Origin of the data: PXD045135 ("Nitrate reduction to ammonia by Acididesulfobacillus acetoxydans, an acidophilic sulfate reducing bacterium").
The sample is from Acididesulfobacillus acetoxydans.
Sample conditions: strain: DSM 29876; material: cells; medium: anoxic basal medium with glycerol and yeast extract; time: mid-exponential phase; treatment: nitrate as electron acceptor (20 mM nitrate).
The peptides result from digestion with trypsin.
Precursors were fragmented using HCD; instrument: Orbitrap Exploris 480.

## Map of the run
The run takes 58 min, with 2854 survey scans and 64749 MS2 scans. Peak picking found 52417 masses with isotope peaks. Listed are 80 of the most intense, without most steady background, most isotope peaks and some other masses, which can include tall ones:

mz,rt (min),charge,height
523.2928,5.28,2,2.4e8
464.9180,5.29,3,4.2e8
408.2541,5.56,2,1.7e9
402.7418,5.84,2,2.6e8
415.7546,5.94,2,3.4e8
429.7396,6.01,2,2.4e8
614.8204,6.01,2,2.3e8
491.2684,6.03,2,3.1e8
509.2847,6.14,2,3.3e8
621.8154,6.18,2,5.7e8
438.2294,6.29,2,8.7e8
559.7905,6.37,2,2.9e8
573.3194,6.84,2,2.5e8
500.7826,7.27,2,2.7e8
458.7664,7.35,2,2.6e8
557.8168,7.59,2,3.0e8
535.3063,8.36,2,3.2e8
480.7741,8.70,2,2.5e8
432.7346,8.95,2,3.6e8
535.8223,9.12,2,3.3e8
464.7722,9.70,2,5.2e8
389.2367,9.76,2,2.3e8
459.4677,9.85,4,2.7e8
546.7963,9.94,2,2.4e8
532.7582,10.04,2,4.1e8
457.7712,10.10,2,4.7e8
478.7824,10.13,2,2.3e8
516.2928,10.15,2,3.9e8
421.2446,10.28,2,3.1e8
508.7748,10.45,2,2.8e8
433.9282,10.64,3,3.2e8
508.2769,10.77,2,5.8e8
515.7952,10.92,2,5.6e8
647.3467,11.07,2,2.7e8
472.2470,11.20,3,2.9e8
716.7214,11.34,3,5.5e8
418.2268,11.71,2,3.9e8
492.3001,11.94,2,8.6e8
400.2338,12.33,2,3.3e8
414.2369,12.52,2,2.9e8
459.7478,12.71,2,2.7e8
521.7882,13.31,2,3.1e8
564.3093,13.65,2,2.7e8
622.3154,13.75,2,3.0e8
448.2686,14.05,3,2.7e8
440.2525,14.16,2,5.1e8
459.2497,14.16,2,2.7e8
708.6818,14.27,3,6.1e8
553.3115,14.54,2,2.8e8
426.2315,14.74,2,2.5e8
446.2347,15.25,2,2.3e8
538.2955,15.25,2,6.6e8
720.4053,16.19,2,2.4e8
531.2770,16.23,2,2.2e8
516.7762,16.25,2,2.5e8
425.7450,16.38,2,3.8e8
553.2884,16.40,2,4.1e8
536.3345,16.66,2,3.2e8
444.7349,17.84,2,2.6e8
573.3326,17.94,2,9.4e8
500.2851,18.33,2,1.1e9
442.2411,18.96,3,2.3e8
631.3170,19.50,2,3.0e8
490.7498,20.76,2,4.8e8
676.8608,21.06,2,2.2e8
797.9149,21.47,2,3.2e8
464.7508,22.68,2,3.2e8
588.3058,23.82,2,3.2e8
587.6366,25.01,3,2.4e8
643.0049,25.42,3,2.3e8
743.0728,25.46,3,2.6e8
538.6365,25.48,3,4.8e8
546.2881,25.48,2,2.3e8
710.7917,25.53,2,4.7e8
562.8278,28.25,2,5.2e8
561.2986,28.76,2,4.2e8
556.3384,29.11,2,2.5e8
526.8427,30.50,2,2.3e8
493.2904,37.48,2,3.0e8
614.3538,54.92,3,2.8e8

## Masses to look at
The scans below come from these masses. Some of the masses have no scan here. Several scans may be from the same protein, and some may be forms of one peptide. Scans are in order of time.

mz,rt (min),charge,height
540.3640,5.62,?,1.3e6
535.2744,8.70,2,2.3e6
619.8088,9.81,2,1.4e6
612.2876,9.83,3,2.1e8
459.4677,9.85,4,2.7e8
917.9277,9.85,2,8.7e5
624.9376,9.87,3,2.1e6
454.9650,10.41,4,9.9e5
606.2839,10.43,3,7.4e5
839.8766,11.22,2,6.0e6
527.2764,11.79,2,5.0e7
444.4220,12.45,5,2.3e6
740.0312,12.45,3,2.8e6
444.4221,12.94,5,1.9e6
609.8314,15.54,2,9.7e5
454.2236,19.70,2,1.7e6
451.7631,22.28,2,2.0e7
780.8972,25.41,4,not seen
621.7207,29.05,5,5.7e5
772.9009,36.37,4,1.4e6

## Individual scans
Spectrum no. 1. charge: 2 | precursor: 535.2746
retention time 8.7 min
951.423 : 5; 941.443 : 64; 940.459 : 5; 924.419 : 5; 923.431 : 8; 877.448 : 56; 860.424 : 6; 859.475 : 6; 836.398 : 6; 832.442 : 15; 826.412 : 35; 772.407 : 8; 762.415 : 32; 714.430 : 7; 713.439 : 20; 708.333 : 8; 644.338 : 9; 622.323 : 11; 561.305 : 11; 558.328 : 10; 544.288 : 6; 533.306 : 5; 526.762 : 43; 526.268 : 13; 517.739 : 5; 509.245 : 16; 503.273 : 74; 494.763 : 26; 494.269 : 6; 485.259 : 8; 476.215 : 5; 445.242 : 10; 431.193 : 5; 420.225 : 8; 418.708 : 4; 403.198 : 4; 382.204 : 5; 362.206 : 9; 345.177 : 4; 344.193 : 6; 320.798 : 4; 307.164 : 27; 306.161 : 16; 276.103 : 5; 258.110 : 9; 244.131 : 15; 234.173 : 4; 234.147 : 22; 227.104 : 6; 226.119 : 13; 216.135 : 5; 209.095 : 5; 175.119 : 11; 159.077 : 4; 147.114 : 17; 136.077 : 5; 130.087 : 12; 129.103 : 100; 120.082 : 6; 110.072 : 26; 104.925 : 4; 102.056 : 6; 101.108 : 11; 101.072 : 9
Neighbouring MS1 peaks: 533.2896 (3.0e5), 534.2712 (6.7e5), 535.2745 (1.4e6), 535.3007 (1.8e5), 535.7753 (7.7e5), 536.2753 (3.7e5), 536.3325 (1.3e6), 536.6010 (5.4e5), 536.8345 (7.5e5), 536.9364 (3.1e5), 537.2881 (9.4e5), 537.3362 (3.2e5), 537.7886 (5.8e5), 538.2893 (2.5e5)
Annotation: 129.10 [y1-H2O], 503.27 [parent-CH4SO 2+], 941.44 [y8], 877.45 [y8-CH4SO], 526.76 [parent-NH3 2+], 826.41 [y7], 762.42 [y7-CH4SO], 234.15 [y2], 147.11 [y1], 509.25 [y4], 244.13 [b2], 226.12 [b2-H2O], 526.27 [parent-H2O 2+], 130.09 [y1-NH3], 622.32 [y5], 101.11 [a1], 561.31 [b5], 445.24 [y4-CH4SO], 558.33 [y5-CH4SO], 362.21 [y3], 101.07 [imm Q], 644.34 [b6-CH4SO], 708.33 [b6], 923.43 [b8], 772.41 [b7-CH4SO], 227.10 [b2-NH3], 836.40 [b7], 120.08 [imm F], 344.19 [y3-H2O], 216.14 [a2], 924.42 [y8-NH3], 431.19 [b4-NH3], 345.18 [y3-NH3], 418.71 [b7 2+]
Top hit: KDGFLM(+15.99)QSK
Est. probability: 99%

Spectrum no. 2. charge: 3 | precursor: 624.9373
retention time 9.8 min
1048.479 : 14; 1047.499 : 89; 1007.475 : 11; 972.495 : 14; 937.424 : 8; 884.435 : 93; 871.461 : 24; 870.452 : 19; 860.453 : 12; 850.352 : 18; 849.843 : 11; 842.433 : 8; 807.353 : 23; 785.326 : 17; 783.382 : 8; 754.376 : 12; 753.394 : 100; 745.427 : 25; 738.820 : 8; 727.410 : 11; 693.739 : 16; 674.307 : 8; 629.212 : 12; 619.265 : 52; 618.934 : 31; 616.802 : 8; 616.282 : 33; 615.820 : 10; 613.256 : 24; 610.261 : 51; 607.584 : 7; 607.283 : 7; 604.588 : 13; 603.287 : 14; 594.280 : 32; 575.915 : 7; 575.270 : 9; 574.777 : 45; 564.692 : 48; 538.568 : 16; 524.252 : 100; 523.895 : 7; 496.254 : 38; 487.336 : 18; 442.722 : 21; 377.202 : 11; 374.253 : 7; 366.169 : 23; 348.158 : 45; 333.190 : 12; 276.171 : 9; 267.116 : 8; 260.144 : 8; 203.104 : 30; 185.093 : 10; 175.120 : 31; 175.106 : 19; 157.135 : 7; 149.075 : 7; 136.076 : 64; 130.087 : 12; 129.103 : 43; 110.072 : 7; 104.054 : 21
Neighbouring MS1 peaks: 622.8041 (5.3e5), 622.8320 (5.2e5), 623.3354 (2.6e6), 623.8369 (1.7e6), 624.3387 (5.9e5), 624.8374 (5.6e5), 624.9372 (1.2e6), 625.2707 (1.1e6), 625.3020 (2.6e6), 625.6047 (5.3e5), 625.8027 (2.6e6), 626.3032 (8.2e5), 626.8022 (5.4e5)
Annotation: 136.08 [imm Y], 619.27 [parent-NH3 3+], 564.69 [b9 2+], 618.93 [parent-H2O 3+], 175.12 [y1], 745.43 [y6], 807.35 [y13 2+], 104.05 [imm M], 487.34 [y4], 850.35 [b14 2+ isotope], 693.74 [b11 2+], 538.57 [y13 3+], 629.21 [b10 2+], 860.45 [y7], 849.84 [b14 2+], 727.41 [y6-H2O], 842.43 [y7-H2O], 738.82 [y12 2+], 374.25 [y3], 110.07 [imm H]
Top hit: MQHEANYTDEELAKR + a calcium ion in place of two protons (+37.947 Da) (site open)
Est. probability: 90%

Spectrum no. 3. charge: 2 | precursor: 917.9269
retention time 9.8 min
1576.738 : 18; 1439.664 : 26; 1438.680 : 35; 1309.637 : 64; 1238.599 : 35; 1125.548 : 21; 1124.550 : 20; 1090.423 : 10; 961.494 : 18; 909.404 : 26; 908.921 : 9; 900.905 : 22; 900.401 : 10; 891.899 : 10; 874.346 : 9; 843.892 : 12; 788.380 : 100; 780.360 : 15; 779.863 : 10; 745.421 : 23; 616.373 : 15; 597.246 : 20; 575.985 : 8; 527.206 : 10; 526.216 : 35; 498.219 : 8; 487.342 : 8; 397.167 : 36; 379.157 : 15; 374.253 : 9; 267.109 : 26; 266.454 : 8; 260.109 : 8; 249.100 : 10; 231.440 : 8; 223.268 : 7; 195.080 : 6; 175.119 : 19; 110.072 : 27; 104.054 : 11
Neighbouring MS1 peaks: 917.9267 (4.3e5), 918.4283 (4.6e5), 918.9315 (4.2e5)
Relative to scan 2, this peptide measures about 37.95 Da lighter. Recurring here: scan 2's y1, y3, y4 and y6. Moved by the same mass, divided by the ion's charge: scan 2's y13 2+ to 788.38.
Annotation: 788.38 [y13 2+], 1309.64 [y11], 397.17 [b3], 1438.68 [y12], 1238.60 [y10], 526.22 [b4], 110.07 [imm H], 267.11 [int HE], 909.40 [parent-NH3 2+], 745.42 [y6], 1125.55 [y9 isotope], 1124.55 [y9], 597.25 [b5], 175.12 [y1], 961.49 [y8], 780.36 [y13-NH3 2+ isotope], 379.16 [b3-H2O], 616.37 [y5], 843.89 [y14-NH3 2+], 104.05 [imm M], 1090.42 [b9], 779.86 [y13-NH3 2+], 249.10 [int HE-H2O], 874.35 [b7], 908.92 [parent-H2O 2+], 374.25 [y3], 260.11 [b2], 487.34 [y4]
Top hit: MQHEANYTDEELAKR
Est. probability: 99%

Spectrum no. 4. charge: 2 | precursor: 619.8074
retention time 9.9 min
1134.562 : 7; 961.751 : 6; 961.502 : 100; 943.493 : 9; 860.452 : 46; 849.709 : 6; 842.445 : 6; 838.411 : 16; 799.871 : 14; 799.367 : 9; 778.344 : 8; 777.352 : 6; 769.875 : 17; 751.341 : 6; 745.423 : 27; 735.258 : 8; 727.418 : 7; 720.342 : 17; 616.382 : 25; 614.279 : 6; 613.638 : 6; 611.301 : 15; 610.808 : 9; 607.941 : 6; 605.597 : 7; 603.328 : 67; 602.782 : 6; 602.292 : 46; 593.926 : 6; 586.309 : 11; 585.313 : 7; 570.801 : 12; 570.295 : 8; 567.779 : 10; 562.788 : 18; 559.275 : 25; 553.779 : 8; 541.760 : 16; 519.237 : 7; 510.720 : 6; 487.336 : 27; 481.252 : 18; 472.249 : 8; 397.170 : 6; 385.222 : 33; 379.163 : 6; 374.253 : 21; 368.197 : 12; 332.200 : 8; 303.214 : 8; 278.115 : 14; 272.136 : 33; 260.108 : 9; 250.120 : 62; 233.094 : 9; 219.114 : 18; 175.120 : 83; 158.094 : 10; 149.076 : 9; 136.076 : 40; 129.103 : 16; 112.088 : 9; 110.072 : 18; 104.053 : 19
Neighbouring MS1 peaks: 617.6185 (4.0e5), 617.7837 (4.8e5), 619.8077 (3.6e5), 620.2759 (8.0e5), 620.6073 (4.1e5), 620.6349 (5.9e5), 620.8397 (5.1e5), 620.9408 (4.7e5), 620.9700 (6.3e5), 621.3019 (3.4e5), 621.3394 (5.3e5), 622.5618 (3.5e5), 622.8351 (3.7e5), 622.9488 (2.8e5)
Against scan 3, the neutral mass is about 596.24 Da lighter. Shared peaks include scan 3's y1, y3, y4, y5, y6 and y8.
Annotation: 961.50 [y8], 175.12 [y1], 250.12 [a2], 860.45 [y7], 136.08 [imm Y], 745.42 [y6], 487.34 [y4], 616.38 [y5], 374.25 [y3], 481.25 [y8 2+], 562.79 [y9 2+], 611.30 [parent-NH3 2+], 278.12 [b2], 158.09 [y1-NH3], 112.09 [imm R-NH3], 610.81 [parent-H2O 2+], 260.11 [b2-H2O], 943.49 [y8-H2O], 735.26 [b6-NH3], 303.21 [y2], 472.25 [y8-H2O 2+], 553.78 [y9-H2O 2+], 727.42 [y6-H2O], 842.45 [y7-H2O], 379.16 [b3]
Top hit: NYTDEELAKR
Est. probability: 99%

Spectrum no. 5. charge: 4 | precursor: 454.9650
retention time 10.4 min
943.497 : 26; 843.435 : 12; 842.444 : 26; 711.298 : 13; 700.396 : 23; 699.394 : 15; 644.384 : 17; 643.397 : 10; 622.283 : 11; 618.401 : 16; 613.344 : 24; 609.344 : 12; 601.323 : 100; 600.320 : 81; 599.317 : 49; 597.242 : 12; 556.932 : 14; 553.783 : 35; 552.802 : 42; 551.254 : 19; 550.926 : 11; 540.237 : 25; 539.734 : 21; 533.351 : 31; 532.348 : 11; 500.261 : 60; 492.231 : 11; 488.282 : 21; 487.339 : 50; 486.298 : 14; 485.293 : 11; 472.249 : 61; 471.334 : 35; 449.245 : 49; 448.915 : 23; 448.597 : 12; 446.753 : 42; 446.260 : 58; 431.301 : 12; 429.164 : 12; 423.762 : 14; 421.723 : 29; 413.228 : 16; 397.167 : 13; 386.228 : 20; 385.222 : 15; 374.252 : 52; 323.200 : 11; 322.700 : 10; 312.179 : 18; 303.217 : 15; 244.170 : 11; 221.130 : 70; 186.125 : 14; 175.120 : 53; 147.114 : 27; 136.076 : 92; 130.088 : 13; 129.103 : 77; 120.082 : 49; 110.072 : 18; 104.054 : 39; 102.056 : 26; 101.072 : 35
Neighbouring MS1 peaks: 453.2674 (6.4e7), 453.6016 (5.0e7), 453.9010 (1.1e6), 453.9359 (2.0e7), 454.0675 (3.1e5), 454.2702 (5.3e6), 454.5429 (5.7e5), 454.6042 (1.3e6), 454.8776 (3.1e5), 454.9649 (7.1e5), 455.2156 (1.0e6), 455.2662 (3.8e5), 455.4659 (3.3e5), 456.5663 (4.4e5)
Annotation: 136.08 [imm Y], 472.25 [y8 2+], 175.12 [y1], 374.25 [y3], 487.34 [y4], 104.05 [imm M], 101.07 [imm Q], 553.78 [y9 2+], 421.72 [y7 2+], 943.50 [y8], 102.06 [imm E], 842.44 [y7], 110.07 [imm H], 303.22 [y2], 397.17 [b3], 711.30 [b6], 429.16 [b7-NH3 2+], 597.24 [b5], 244.17 [y4 2+]
Top hit: MQHEANYTD(-18.01)EELAKR
Est. probability: 40%
Competing matches: MQHEANYTDE(-18.01)ELAKR (prob. 25%); MQHEANYTDEE(-18.01)LAKR (prob. 25%)

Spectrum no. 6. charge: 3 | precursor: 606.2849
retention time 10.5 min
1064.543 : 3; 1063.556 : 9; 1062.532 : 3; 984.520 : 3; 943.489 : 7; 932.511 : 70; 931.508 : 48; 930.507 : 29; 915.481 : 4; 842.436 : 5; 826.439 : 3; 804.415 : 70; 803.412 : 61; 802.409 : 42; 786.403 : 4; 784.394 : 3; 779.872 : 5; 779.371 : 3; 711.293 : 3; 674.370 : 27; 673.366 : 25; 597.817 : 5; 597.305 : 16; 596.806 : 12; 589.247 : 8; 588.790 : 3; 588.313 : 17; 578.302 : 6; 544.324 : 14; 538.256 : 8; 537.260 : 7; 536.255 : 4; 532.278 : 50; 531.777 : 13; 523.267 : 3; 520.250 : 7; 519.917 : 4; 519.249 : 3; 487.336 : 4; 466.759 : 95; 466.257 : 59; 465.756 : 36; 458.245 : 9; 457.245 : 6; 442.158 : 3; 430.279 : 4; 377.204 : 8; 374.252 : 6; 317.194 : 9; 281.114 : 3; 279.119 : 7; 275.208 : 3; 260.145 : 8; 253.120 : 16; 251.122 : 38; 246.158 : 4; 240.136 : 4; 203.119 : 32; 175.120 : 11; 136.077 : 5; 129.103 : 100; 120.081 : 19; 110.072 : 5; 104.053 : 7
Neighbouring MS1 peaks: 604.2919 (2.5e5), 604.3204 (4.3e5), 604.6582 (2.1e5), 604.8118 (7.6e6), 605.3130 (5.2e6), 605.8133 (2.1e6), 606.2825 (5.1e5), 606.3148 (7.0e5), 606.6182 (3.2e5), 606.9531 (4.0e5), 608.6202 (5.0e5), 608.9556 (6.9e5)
Annotation: 175.12 [y1], 943.49 [y8], 104.05 [imm M], 520.25 [y13 3+ isotope], 374.25 [y3], 779.87 [y13 2+ isotope], 136.08 [imm Y], 842.44 [y7], 110.07 [imm H], 519.92 [y13 3+], 487.34 [y4], 779.37 [y13 2+], 711.29 [b6]
Top hit: MQHEANYTD(-18.01)EELAKR
Est. probability: 15%
Competing matches: MQHEANYTDE(-18.01)ELAKR (prob. 10%); MQHEANYTDEE(-18.01)LAKR (prob. 10%); something else (prob. 65%)

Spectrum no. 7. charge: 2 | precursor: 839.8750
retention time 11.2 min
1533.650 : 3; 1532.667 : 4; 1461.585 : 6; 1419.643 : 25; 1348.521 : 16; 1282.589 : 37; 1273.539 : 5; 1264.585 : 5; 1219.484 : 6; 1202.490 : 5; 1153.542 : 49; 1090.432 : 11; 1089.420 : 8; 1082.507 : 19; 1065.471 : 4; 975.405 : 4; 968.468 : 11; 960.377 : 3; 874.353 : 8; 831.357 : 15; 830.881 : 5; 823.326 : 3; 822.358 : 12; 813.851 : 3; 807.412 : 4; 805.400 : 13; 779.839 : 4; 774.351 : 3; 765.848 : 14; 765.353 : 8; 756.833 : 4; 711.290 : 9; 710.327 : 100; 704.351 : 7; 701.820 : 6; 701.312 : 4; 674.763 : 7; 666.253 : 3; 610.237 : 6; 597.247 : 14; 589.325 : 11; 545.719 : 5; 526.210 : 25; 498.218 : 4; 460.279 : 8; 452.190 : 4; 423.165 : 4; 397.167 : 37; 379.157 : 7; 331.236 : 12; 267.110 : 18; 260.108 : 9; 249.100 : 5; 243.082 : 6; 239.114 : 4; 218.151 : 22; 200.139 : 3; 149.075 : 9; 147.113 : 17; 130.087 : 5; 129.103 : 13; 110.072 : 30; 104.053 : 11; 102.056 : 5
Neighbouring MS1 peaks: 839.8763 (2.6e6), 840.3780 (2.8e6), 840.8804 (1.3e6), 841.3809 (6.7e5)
Against scan 3, this peptide measures about 156.10 Da lighter. Shared peaks include that scan's b2, b3, b4, b5, b7 and b9. Moved by the same mass: that scan's y3 to 218.15 (y2 here), y4 to 331.24 (y3 here), y5 to 460.28 (y4 here), y6 to 589.33 (y5 here), y8 to 805.40 (y7 here).
Annotation: 710.33 [y12 2+], 1153.54 [y10], 397.17 [b3], 1282.59 [y11], 110.07 [imm H], 1419.64 [y12], 526.21 [b4], 218.15 [y2], 1082.51 [y9], 267.11 [int HE], 147.11 [y1], 1348.52 [b11], 831.36 [parent-NH3 2+], 765.85 [y13-NH3 2+], 597.25 [b5], 805.40 [y7], 129.10 [y1-H2O], 331.24 [y3], 104.05 [imm M], 968.47 [y8], 589.33 [y5], 1090.43 [b9], 260.11 [b2], 711.29 [b6], 765.35 [y13-H2O 2+], 874.35 [b7], 460.28 [y4], 379.16 [b3-H2O], 674.76 [b11 2+], 704.35 [y6], 243.08 [b2-NH3], 701.82 [y12-NH3 2+], 610.24 [b10 2+], 1219.48 [b10], 130.09 [y1-NH3], 249.10 [int HE-H2O], 102.06 [imm E], 830.88 [parent-H2O 2+], 1264.59 [y11-H2O], 545.72 [b9 2+], 452.19 [int HEAN], 1065.47 [y9-NH3], 498.22 [a4], 239.11 [int HE-CO], 975.41 [b8], 774.35 [y13 2+], 666.25 [b11-NH3 2+], 200.14 [y2-H2O]
Top hit: MQHEANYTDEELAK
Est. probability: 99%

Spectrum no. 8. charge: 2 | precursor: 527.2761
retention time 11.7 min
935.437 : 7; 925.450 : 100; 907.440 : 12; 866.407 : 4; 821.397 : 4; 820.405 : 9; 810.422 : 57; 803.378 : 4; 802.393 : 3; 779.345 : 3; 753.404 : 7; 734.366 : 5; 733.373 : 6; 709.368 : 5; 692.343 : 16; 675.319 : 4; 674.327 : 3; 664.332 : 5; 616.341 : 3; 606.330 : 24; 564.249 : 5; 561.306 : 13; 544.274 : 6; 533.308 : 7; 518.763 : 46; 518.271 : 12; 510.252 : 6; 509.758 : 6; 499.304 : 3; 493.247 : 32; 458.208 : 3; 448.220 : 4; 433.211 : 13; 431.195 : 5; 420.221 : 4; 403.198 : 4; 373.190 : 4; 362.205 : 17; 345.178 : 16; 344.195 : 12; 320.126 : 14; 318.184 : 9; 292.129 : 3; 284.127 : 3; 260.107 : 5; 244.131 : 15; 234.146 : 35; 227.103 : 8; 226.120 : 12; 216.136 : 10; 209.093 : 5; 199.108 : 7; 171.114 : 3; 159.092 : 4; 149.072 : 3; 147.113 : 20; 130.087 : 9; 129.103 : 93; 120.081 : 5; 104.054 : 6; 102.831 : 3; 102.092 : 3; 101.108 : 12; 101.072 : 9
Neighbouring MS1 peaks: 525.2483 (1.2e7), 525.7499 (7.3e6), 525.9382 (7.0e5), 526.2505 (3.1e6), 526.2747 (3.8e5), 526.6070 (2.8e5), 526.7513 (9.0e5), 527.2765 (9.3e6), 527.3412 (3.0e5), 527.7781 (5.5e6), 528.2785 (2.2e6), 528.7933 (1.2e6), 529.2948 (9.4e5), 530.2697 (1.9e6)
Against scan 1, the neutral mass is about 16.00 Da lighter. Shared peaks include that scan's b2, b5, y1, y2 and y3. Moved by the same mass: scan 1's b6 to 692.34, b7 to 820.41, b8 to 907.44, y4 to 493.25, y5 to 606.33.
Annotation: 925.45 [y8], 129.10 [y1-H2O], 810.42 [y7], 518.76 [parent-NH3 2+], 234.15 [y2], 493.25 [y4], 606.33 [y5], 147.11 [y1], 362.21 [y3], 692.34 [b6], 345.18 [y3-NH3], 244.13 [b2], 320.13 [int DGF], 433.21 [int DGFL], 561.31 [b5], 907.44 [b8], 518.27 [parent-H2O 2+], 226.12 [b2-H2O], 344.20 [y3-H2O], 101.11 [a1], 216.14 [a2], 318.18 [int GFL], 820.41 [b7], 130.09 [y1-NH3], 101.07 [imm Q], 227.10 [b2-NH3], 753.40 [y6], 533.31 [a5], 104.05 [imm M], 544.27 [b5-NH3], 120.08 [imm F], 431.20 [b4-NH3], 260.11 [int MQ], 803.38 [b7-NH3], 373.19 [int LMQ], 448.22 [b4], 675.32 [b6-NH3], 284.13 [b3-NH3], 802.39 [b7-H2O]
Top hit: KDGFLMQSK
Est. probability: 99%

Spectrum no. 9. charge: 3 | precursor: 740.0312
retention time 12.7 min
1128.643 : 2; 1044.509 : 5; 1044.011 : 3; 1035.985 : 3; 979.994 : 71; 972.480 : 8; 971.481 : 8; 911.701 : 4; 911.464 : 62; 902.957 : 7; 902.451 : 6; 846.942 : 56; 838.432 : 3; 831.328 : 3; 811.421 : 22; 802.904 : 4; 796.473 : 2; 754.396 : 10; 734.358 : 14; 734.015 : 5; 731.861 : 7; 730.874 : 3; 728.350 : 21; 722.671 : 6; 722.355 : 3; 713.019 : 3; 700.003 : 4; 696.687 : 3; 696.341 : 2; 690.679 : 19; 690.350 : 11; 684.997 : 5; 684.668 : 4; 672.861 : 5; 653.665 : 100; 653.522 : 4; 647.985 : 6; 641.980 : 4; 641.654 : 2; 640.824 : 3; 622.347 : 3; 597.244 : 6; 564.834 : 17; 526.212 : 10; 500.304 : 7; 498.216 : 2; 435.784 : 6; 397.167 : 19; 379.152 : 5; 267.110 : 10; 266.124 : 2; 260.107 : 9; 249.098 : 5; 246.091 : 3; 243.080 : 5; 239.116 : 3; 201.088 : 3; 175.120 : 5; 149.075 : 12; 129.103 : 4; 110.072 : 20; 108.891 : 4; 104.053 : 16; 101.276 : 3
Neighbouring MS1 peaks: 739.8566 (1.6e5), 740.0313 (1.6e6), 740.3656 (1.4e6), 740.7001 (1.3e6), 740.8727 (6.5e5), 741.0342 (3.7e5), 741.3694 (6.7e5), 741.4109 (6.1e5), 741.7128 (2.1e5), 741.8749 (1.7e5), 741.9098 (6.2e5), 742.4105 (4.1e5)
Relative to scan 3, the neutral mass is about 383.23 Da heavier. Recurring here: scan 3's b2, b3, b4, b5 and y1. Shifted by that mass, divided by the ion's charge: that scan's y6 to 1128.64 (y9 here), y13 2+ to 979.99 (y16 2+ here).
Annotation: 653.67 [y16 3+], 979.99 [y16 2+], 911.46 [y15 2+], 846.94 [y14 2+], 811.42 [y13 2+], 110.07 [imm H], 397.17 [b3], 564.83 [y9 2+], 104.05 [imm M], 734.36 [parent-NH3 3+], 526.21 [b4], 267.11 [int HE], 754.40 [y12 2+], 260.11 [b2], 971.48 [y16-NH3 2+], 902.96 [y15-NH3 2+], 500.30 [y8 2+], 902.45 [y15-H2O 2+], 597.24 [b5], 435.78 [y7 2+], 243.08 [b2-NH3], 249.10 [int HE-H2O], 734.02 [parent-H2O 3+], 1044.51 [y17 2+ isotope], 379.15 [b3-H2O], 175.12 [y1], 672.86 [y11 2+], 802.90 [y13-NH3 2+], 239.12 [int HE-CO], 1044.01 [y17 2+], 838.43 [y14-NH3 2+], 622.35 [y10 2+], 201.09 [int EA], 266.12 [int QH], 1128.64 [y9], 498.22 [a4]
Top hit: MQHEANYTDEELAKRNLR
Est. probability: 99%

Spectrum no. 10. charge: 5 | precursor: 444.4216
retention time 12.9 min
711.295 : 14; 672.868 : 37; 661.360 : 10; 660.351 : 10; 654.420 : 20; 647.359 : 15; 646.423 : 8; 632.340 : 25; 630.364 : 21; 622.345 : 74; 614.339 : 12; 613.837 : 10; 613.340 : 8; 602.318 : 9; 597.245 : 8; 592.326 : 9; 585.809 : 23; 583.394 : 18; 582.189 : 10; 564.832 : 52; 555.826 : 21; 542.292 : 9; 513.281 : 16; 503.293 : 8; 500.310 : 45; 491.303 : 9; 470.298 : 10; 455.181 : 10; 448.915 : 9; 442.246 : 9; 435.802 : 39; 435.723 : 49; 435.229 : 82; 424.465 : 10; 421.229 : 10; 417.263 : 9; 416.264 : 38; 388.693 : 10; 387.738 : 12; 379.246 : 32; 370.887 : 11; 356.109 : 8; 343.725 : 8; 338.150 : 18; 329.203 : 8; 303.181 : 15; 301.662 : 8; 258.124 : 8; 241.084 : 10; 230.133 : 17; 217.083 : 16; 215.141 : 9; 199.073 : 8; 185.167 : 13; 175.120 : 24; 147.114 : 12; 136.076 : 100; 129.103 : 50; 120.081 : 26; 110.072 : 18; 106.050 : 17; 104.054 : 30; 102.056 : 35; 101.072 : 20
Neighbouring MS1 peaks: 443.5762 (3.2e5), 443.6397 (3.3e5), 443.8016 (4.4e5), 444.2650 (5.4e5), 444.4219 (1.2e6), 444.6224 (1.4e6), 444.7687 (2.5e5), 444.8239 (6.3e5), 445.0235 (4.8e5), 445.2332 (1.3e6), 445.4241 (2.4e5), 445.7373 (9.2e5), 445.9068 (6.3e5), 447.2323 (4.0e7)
The same neutral mass as scan 9, at another charge and at about the same time. Shared peaks include scan 9's b5, y1, y8 2+, y9 2+, y10 2+ and y11 2+.
Annotation: 136.08 [imm Y], 622.35 [y10 2+], 564.83 [y9 2+], 500.31 [y8 2+], 672.87 [y11 2+], 102.06 [imm E], 379.25 [y6 2+], 104.05 [imm M], 175.12 [y1], 555.83 [y9-H2O 2+], 101.07 [imm Q], 338.15 [int HEA], 110.07 [imm H], 711.30 [b6], 614.34 [y10-NH3 2+ isotope], 613.84 [y10-NH3 2+], 448.92 [y11 3+], 491.30 [y8-H2O 2+], 613.34 [y10-H2O 2+], 597.25 [b5], 343.73 [y5 2+]
Top hit: MQHEANYTDEELAKRNLR
Est. probability: 99%

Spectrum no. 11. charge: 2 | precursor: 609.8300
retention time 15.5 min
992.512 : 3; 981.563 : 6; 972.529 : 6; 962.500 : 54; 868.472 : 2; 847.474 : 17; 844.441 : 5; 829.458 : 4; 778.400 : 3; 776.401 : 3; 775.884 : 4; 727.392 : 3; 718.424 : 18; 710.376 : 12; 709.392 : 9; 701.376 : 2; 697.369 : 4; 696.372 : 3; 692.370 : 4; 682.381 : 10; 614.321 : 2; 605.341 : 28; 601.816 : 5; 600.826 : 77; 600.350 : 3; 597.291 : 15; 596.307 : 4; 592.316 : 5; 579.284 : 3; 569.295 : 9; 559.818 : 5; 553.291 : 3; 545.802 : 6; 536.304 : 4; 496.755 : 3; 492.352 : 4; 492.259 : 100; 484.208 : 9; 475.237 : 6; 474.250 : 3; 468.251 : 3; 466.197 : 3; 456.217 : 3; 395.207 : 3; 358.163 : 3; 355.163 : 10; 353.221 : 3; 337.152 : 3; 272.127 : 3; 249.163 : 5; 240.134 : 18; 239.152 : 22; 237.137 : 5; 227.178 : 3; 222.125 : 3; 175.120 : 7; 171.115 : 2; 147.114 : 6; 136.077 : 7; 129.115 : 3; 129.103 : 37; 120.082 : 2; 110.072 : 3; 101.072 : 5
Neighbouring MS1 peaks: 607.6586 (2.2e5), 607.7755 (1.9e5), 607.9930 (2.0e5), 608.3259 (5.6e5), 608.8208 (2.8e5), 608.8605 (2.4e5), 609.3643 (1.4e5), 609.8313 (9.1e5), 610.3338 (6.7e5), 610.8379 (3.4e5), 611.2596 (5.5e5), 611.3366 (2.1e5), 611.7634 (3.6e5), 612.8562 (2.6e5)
Annotation: 492.26 [y4], 600.83 [parent-H2O 2+], 962.50 [y8], 605.34 [y5], 239.15 [b2-H2O], 718.42 [y6], 240.13 [b2-NH3], 847.47 [y7], 597.29 [b5-NH3], 710.38 [b6-NH3], 355.16 [b3-NH3], 709.39 [b6-H2O], 484.21 [b4-NH3], 175.12 [y1], 136.08 [imm Y], 545.80 [y9 2+], 475.24 [y4-NH3], 101.07 [a1], 596.31 [b5-H2O], 829.46 [y7-H2O], 358.16 [int DEL], 227.18 [int LI], 129.12 [imm R], 474.25 [y4-H2O], 395.21 [y3], 614.32 [b5]
Top hit: QKDELIPYGR
Est. probability: 99%

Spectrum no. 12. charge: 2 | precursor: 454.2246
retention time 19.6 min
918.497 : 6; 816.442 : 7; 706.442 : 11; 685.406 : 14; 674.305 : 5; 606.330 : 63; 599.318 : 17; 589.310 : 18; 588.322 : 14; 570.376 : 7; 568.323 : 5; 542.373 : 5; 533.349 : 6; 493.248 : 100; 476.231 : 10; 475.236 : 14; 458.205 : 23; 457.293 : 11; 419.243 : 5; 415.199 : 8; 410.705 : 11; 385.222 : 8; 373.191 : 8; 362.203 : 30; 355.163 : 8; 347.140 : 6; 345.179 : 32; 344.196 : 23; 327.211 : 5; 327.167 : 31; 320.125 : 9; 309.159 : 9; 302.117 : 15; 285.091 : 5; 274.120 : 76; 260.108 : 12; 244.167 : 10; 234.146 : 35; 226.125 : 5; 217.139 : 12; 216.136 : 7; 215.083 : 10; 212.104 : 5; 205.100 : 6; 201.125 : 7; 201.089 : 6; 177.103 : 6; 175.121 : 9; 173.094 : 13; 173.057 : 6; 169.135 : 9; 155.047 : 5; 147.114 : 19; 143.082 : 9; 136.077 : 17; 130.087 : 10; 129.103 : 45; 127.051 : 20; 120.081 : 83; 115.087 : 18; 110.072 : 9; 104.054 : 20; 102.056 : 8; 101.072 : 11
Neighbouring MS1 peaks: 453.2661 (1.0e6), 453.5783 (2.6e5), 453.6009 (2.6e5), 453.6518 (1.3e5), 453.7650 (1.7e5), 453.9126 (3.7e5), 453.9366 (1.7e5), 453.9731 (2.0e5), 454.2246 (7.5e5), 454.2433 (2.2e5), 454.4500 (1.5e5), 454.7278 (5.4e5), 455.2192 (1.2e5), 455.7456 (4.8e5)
Against scan 8, the neutral mass is about 146.10 Da lighter. Recurring here: scan 8's y1, y2, y3, y4 and y5. Shifted by that mass: scan 8's b4 to 302.12 (b3 here), b5 to 415.20 (b4 here), b7 to 674.31 (b6 here).
Annotation: 493.25 [y4], 120.08 [imm F], 274.12 [a3], 606.33 [y5], 129.10 [y1-H2O], 234.15 [y2], 345.18 [y3-NH3], 362.20 [y3], 344.20 [y3-H2O], 104.05 [imm M], 127.05 [a2], 147.11 [y1], 589.31 [y5-NH3], 302.12 [b3], 588.32 [y5-H2O], 475.24 [y4-H2O], 260.11 [int MQ], 101.07 [imm Q], 130.09 [y1-NH3], 373.19 [int LMQ], 415.20 [b4], 216.14 [y2-H2O], 177.10 [int GF-CO], 205.10 [int GF], 347.14 [int MQS], 674.31 [b6], 155.05 [b2]
Top hit: D(-18.01)GFLMQSK
Est. probability: 70%
Competing matches: something else (prob. 30%)

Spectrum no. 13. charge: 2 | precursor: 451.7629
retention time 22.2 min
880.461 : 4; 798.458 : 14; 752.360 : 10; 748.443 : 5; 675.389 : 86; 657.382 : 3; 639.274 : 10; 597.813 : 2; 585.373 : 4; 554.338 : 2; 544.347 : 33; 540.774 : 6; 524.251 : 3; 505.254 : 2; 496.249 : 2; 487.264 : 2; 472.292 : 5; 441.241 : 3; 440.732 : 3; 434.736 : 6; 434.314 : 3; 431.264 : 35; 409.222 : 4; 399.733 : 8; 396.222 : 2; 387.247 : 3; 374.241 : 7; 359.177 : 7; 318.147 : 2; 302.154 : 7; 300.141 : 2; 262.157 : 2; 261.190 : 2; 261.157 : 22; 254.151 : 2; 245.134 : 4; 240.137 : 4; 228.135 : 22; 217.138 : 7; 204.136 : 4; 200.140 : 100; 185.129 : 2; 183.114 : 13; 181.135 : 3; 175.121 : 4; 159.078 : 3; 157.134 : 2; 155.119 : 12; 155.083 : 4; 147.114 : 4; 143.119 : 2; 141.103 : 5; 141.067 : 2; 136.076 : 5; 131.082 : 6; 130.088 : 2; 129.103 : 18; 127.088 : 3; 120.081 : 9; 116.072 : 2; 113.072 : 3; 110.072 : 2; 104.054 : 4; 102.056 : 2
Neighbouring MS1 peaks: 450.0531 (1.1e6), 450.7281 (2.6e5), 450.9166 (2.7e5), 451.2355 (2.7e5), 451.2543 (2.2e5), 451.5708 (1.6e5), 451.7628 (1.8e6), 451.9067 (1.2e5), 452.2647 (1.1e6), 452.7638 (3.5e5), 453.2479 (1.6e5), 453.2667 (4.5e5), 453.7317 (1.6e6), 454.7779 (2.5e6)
Annotation: 200.14 [a2], 675.39 [y7], 431.26 [y5], 544.35 [y6], 228.14 [b2], 261.16 [y3], 129.10 [y1-H2O], 374.24 [y4], 302.15 [int MIG], 359.18 [b3], 217.14 [int IM-CO], 104.05 [imm M], 204.14 [y2], 245.13 [int IM], 147.11 [y1], 130.09 [y1-NH3]
Top hit: NIMIGLGGK
Est. probability: 99%
Apparently also in the isolation window: GTLAEKIDDFSR [z=3] - 159.08 [b2], 175.12 [y1], 409.22 [y3], 524.25 [y4], 639.27 [y5], 752.36 [y6], 880.46 [y7]

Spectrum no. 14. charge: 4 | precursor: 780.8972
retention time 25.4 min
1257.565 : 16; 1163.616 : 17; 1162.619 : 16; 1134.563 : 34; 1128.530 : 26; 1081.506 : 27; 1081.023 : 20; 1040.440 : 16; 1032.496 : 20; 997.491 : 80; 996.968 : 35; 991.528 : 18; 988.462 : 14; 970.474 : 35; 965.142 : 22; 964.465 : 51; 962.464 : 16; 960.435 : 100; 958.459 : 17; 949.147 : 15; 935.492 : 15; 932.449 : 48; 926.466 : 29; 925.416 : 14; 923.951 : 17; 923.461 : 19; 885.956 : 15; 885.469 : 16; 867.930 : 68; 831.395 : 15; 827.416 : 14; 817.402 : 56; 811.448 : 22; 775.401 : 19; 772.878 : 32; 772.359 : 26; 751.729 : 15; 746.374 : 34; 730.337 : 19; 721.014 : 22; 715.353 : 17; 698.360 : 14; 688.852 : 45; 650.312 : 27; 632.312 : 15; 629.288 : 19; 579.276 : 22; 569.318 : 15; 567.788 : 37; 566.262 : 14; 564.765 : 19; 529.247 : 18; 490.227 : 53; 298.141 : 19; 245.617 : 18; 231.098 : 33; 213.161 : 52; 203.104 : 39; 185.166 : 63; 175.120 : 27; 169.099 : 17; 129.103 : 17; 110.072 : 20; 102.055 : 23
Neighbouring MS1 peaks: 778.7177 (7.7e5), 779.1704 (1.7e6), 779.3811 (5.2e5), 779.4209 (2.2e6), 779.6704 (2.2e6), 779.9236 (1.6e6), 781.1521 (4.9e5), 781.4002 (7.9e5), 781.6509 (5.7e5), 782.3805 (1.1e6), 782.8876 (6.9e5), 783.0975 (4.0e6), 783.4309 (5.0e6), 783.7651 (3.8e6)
Annotation: 185.17 [a2], 490.23 [y3-H2O], 213.16 [b2], 650.31 [y5], 175.12 [y1], 102.06 [imm E], 579.28 [y4], 110.07 [imm H], 775.40 [b22 3+], 991.53 [b18 2+], 1162.62 [b22 2+], 1040.44 [y9], 751.73 [b21 3+], 925.42 [y8]
Top hit: IVVAYDKTGKPITTHDLEVDGAM(+15.99)AAWM(+15.99)R
Est. probability: 90%

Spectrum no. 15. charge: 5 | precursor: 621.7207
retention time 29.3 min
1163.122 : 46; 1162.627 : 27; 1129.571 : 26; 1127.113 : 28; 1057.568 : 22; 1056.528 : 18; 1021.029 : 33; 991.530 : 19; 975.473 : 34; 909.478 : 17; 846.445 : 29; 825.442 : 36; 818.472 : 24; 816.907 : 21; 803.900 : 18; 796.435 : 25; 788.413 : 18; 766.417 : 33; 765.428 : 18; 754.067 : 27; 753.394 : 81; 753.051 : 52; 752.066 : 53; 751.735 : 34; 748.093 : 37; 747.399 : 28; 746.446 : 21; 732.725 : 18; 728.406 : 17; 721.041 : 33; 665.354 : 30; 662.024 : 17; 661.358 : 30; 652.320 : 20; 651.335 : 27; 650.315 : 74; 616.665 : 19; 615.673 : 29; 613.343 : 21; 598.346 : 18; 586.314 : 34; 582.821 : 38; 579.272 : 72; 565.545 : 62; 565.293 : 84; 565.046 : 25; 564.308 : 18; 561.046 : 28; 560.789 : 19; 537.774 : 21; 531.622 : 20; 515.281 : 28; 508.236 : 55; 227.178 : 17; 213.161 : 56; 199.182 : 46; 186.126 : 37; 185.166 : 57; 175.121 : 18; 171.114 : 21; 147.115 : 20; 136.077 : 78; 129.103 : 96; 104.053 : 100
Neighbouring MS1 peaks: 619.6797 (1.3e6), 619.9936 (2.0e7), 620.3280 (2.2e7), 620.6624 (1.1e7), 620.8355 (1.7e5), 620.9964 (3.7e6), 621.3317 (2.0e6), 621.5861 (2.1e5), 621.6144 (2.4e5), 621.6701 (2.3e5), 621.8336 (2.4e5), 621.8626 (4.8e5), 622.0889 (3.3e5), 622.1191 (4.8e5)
Compared with scan 14, this peptide measures about 15.99 Da lighter. The peaks in common include that scan's b2, b18 2+, b21 3+, b22 2+, y1, y4 and y5.
Annotation: 104.05 [imm M], 136.08 [imm Y], 650.32 [y5], 579.27 [y4], 185.17 [a2], 213.16 [b2], 508.24 [y3], 752.07 [b21 3+ isotope], 1163.12 [b22 2+ isotope], 751.74 [b21 3+], 586.31 [y5-CH4SO], 661.36 [b6], 1127.11 [b21 2+], 1162.63 [b22 2+], 991.53 [b18 2+], 175.12 [y1], 732.73 [b20 3+]
Top hit: IVVAYDKTGKPITTHDLEVDGAMAAWM(+15.99)R
Est. probability: 90%

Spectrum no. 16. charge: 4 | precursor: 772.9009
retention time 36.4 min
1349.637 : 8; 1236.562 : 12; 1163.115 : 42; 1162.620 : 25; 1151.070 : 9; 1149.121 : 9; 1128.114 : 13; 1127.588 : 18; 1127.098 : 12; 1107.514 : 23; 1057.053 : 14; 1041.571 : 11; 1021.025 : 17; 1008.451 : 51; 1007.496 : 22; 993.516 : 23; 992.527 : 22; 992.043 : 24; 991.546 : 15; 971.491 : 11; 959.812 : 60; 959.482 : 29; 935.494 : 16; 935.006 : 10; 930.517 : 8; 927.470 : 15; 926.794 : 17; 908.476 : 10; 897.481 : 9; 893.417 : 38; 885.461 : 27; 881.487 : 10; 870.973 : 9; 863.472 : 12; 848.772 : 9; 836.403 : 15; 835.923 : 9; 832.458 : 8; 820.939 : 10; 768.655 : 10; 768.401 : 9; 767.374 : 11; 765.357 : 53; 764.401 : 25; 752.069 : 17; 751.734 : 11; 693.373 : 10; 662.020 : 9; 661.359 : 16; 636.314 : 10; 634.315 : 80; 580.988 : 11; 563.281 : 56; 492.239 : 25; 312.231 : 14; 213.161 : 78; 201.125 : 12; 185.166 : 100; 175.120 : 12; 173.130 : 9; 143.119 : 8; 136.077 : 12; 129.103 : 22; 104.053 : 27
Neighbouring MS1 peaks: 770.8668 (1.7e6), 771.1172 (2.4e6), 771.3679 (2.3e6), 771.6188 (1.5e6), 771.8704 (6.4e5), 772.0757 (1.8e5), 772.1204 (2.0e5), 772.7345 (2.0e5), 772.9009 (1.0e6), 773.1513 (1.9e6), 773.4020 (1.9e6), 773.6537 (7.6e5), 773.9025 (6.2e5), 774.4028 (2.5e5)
Against scan 15, this peptide measures about 15.99 Da lighter. Recurring here: that scan's b2, b6, b18 2+, b21 2+, b21 3+, b22 2+ and y1. Moved by the same mass: scan 15's y3 to 492.24, y4 to 563.28, y5 to 634.32.
Annotation: 185.17 [a2], 634.32 [y5], 213.16 [b2], 959.81 [y26 3+ isotope], 563.28 [y4], 765.36 [y6], 1008.45 [y9], 1163.12 [b22 2+ isotope], 893.42 [y8], 959.48 [y26 3+], 104.05 [imm M], 1162.62 [b22 2+], 492.24 [y3], 992.04 [b18 2+ isotope], 1107.51 [y10], 1007.50 [y18 2+], 752.07 [b21 3+ isotope], 661.36 [b6], 991.55 [b18 2+], 836.40 [y7], 312.23 [b3], 1236.56 [y11], 136.08 [imm Y], 175.12 [y1], 1127.10 [b21 2+], 751.73 [b21 3+], 767.37 [y21 3+], 768.66 [parent-H2O 4+ isotope], 768.40 [parent-H2O 4+], 1349.64 [y12]
Top hit: IVVAYDKTGKPITTHDLEVDGAMAAWMR
Est. probability: 99%

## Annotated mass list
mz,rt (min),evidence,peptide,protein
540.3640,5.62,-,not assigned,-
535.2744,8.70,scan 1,KDGFLM(+15.99)QSK,fhs
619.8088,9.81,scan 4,NYTDEELAKR,fhs
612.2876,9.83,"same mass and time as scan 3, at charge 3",MQHEANYTDEELAKR,fhs
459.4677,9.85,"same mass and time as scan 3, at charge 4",MQHEANYTDEELAKR,fhs
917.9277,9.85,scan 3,MQHEANYTDEELAKR,fhs
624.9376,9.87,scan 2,MQHEANYTDEELAKR with a calcium ion in place of two protons (+37.947 Da) (unlocalised),fhs
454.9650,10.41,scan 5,MQHEANYTD(-18.01)EELAKR (site uncertain),fhs
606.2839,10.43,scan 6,MQHEANYTD(-18.01)EELAKR (only a guess),"fhs, if the peptide is right"
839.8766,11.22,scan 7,MQHEANYTDEELAK,fhs
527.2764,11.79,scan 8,KDGFLMQSK,fhs
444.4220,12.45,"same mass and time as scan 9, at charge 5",MQHEANYTDEELAKRNLR,fhs
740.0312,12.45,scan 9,MQHEANYTDEELAKRNLR,fhs
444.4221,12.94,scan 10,MQHEANYTDEELAKRNLR,fhs
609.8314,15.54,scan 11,QKDELIPYGR,fhs
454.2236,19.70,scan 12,D(-18.01)GFLMQSK (uncertain),"fhs, if the peptide is right"
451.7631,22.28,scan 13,NIMIGLGGK,fhs
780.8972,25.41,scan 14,IVVAYDKTGKPITTHDLEVDGAM(+15.99)AAWM(+15.99)R,fhs
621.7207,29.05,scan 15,IVVAYDKTGKPITTHDLEVDGAMAAWM(+15.99)R,fhs
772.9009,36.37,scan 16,IVVAYDKTGKPITTHDLEVDGAMAAWMR,fhs

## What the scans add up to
- Scans 1, 2, 3, 4, 5, 7, 8, 9, 10, 11, 13, 14, 15 and 16: 8 peptides of Formate--tetrahydrofolate ligase (fhs, A0A8S0VVP6). These scans cover residues 34-43, 156-173, 197-214 and 243-270 of its 586 residues. Scans 6 and 12 may belong here too.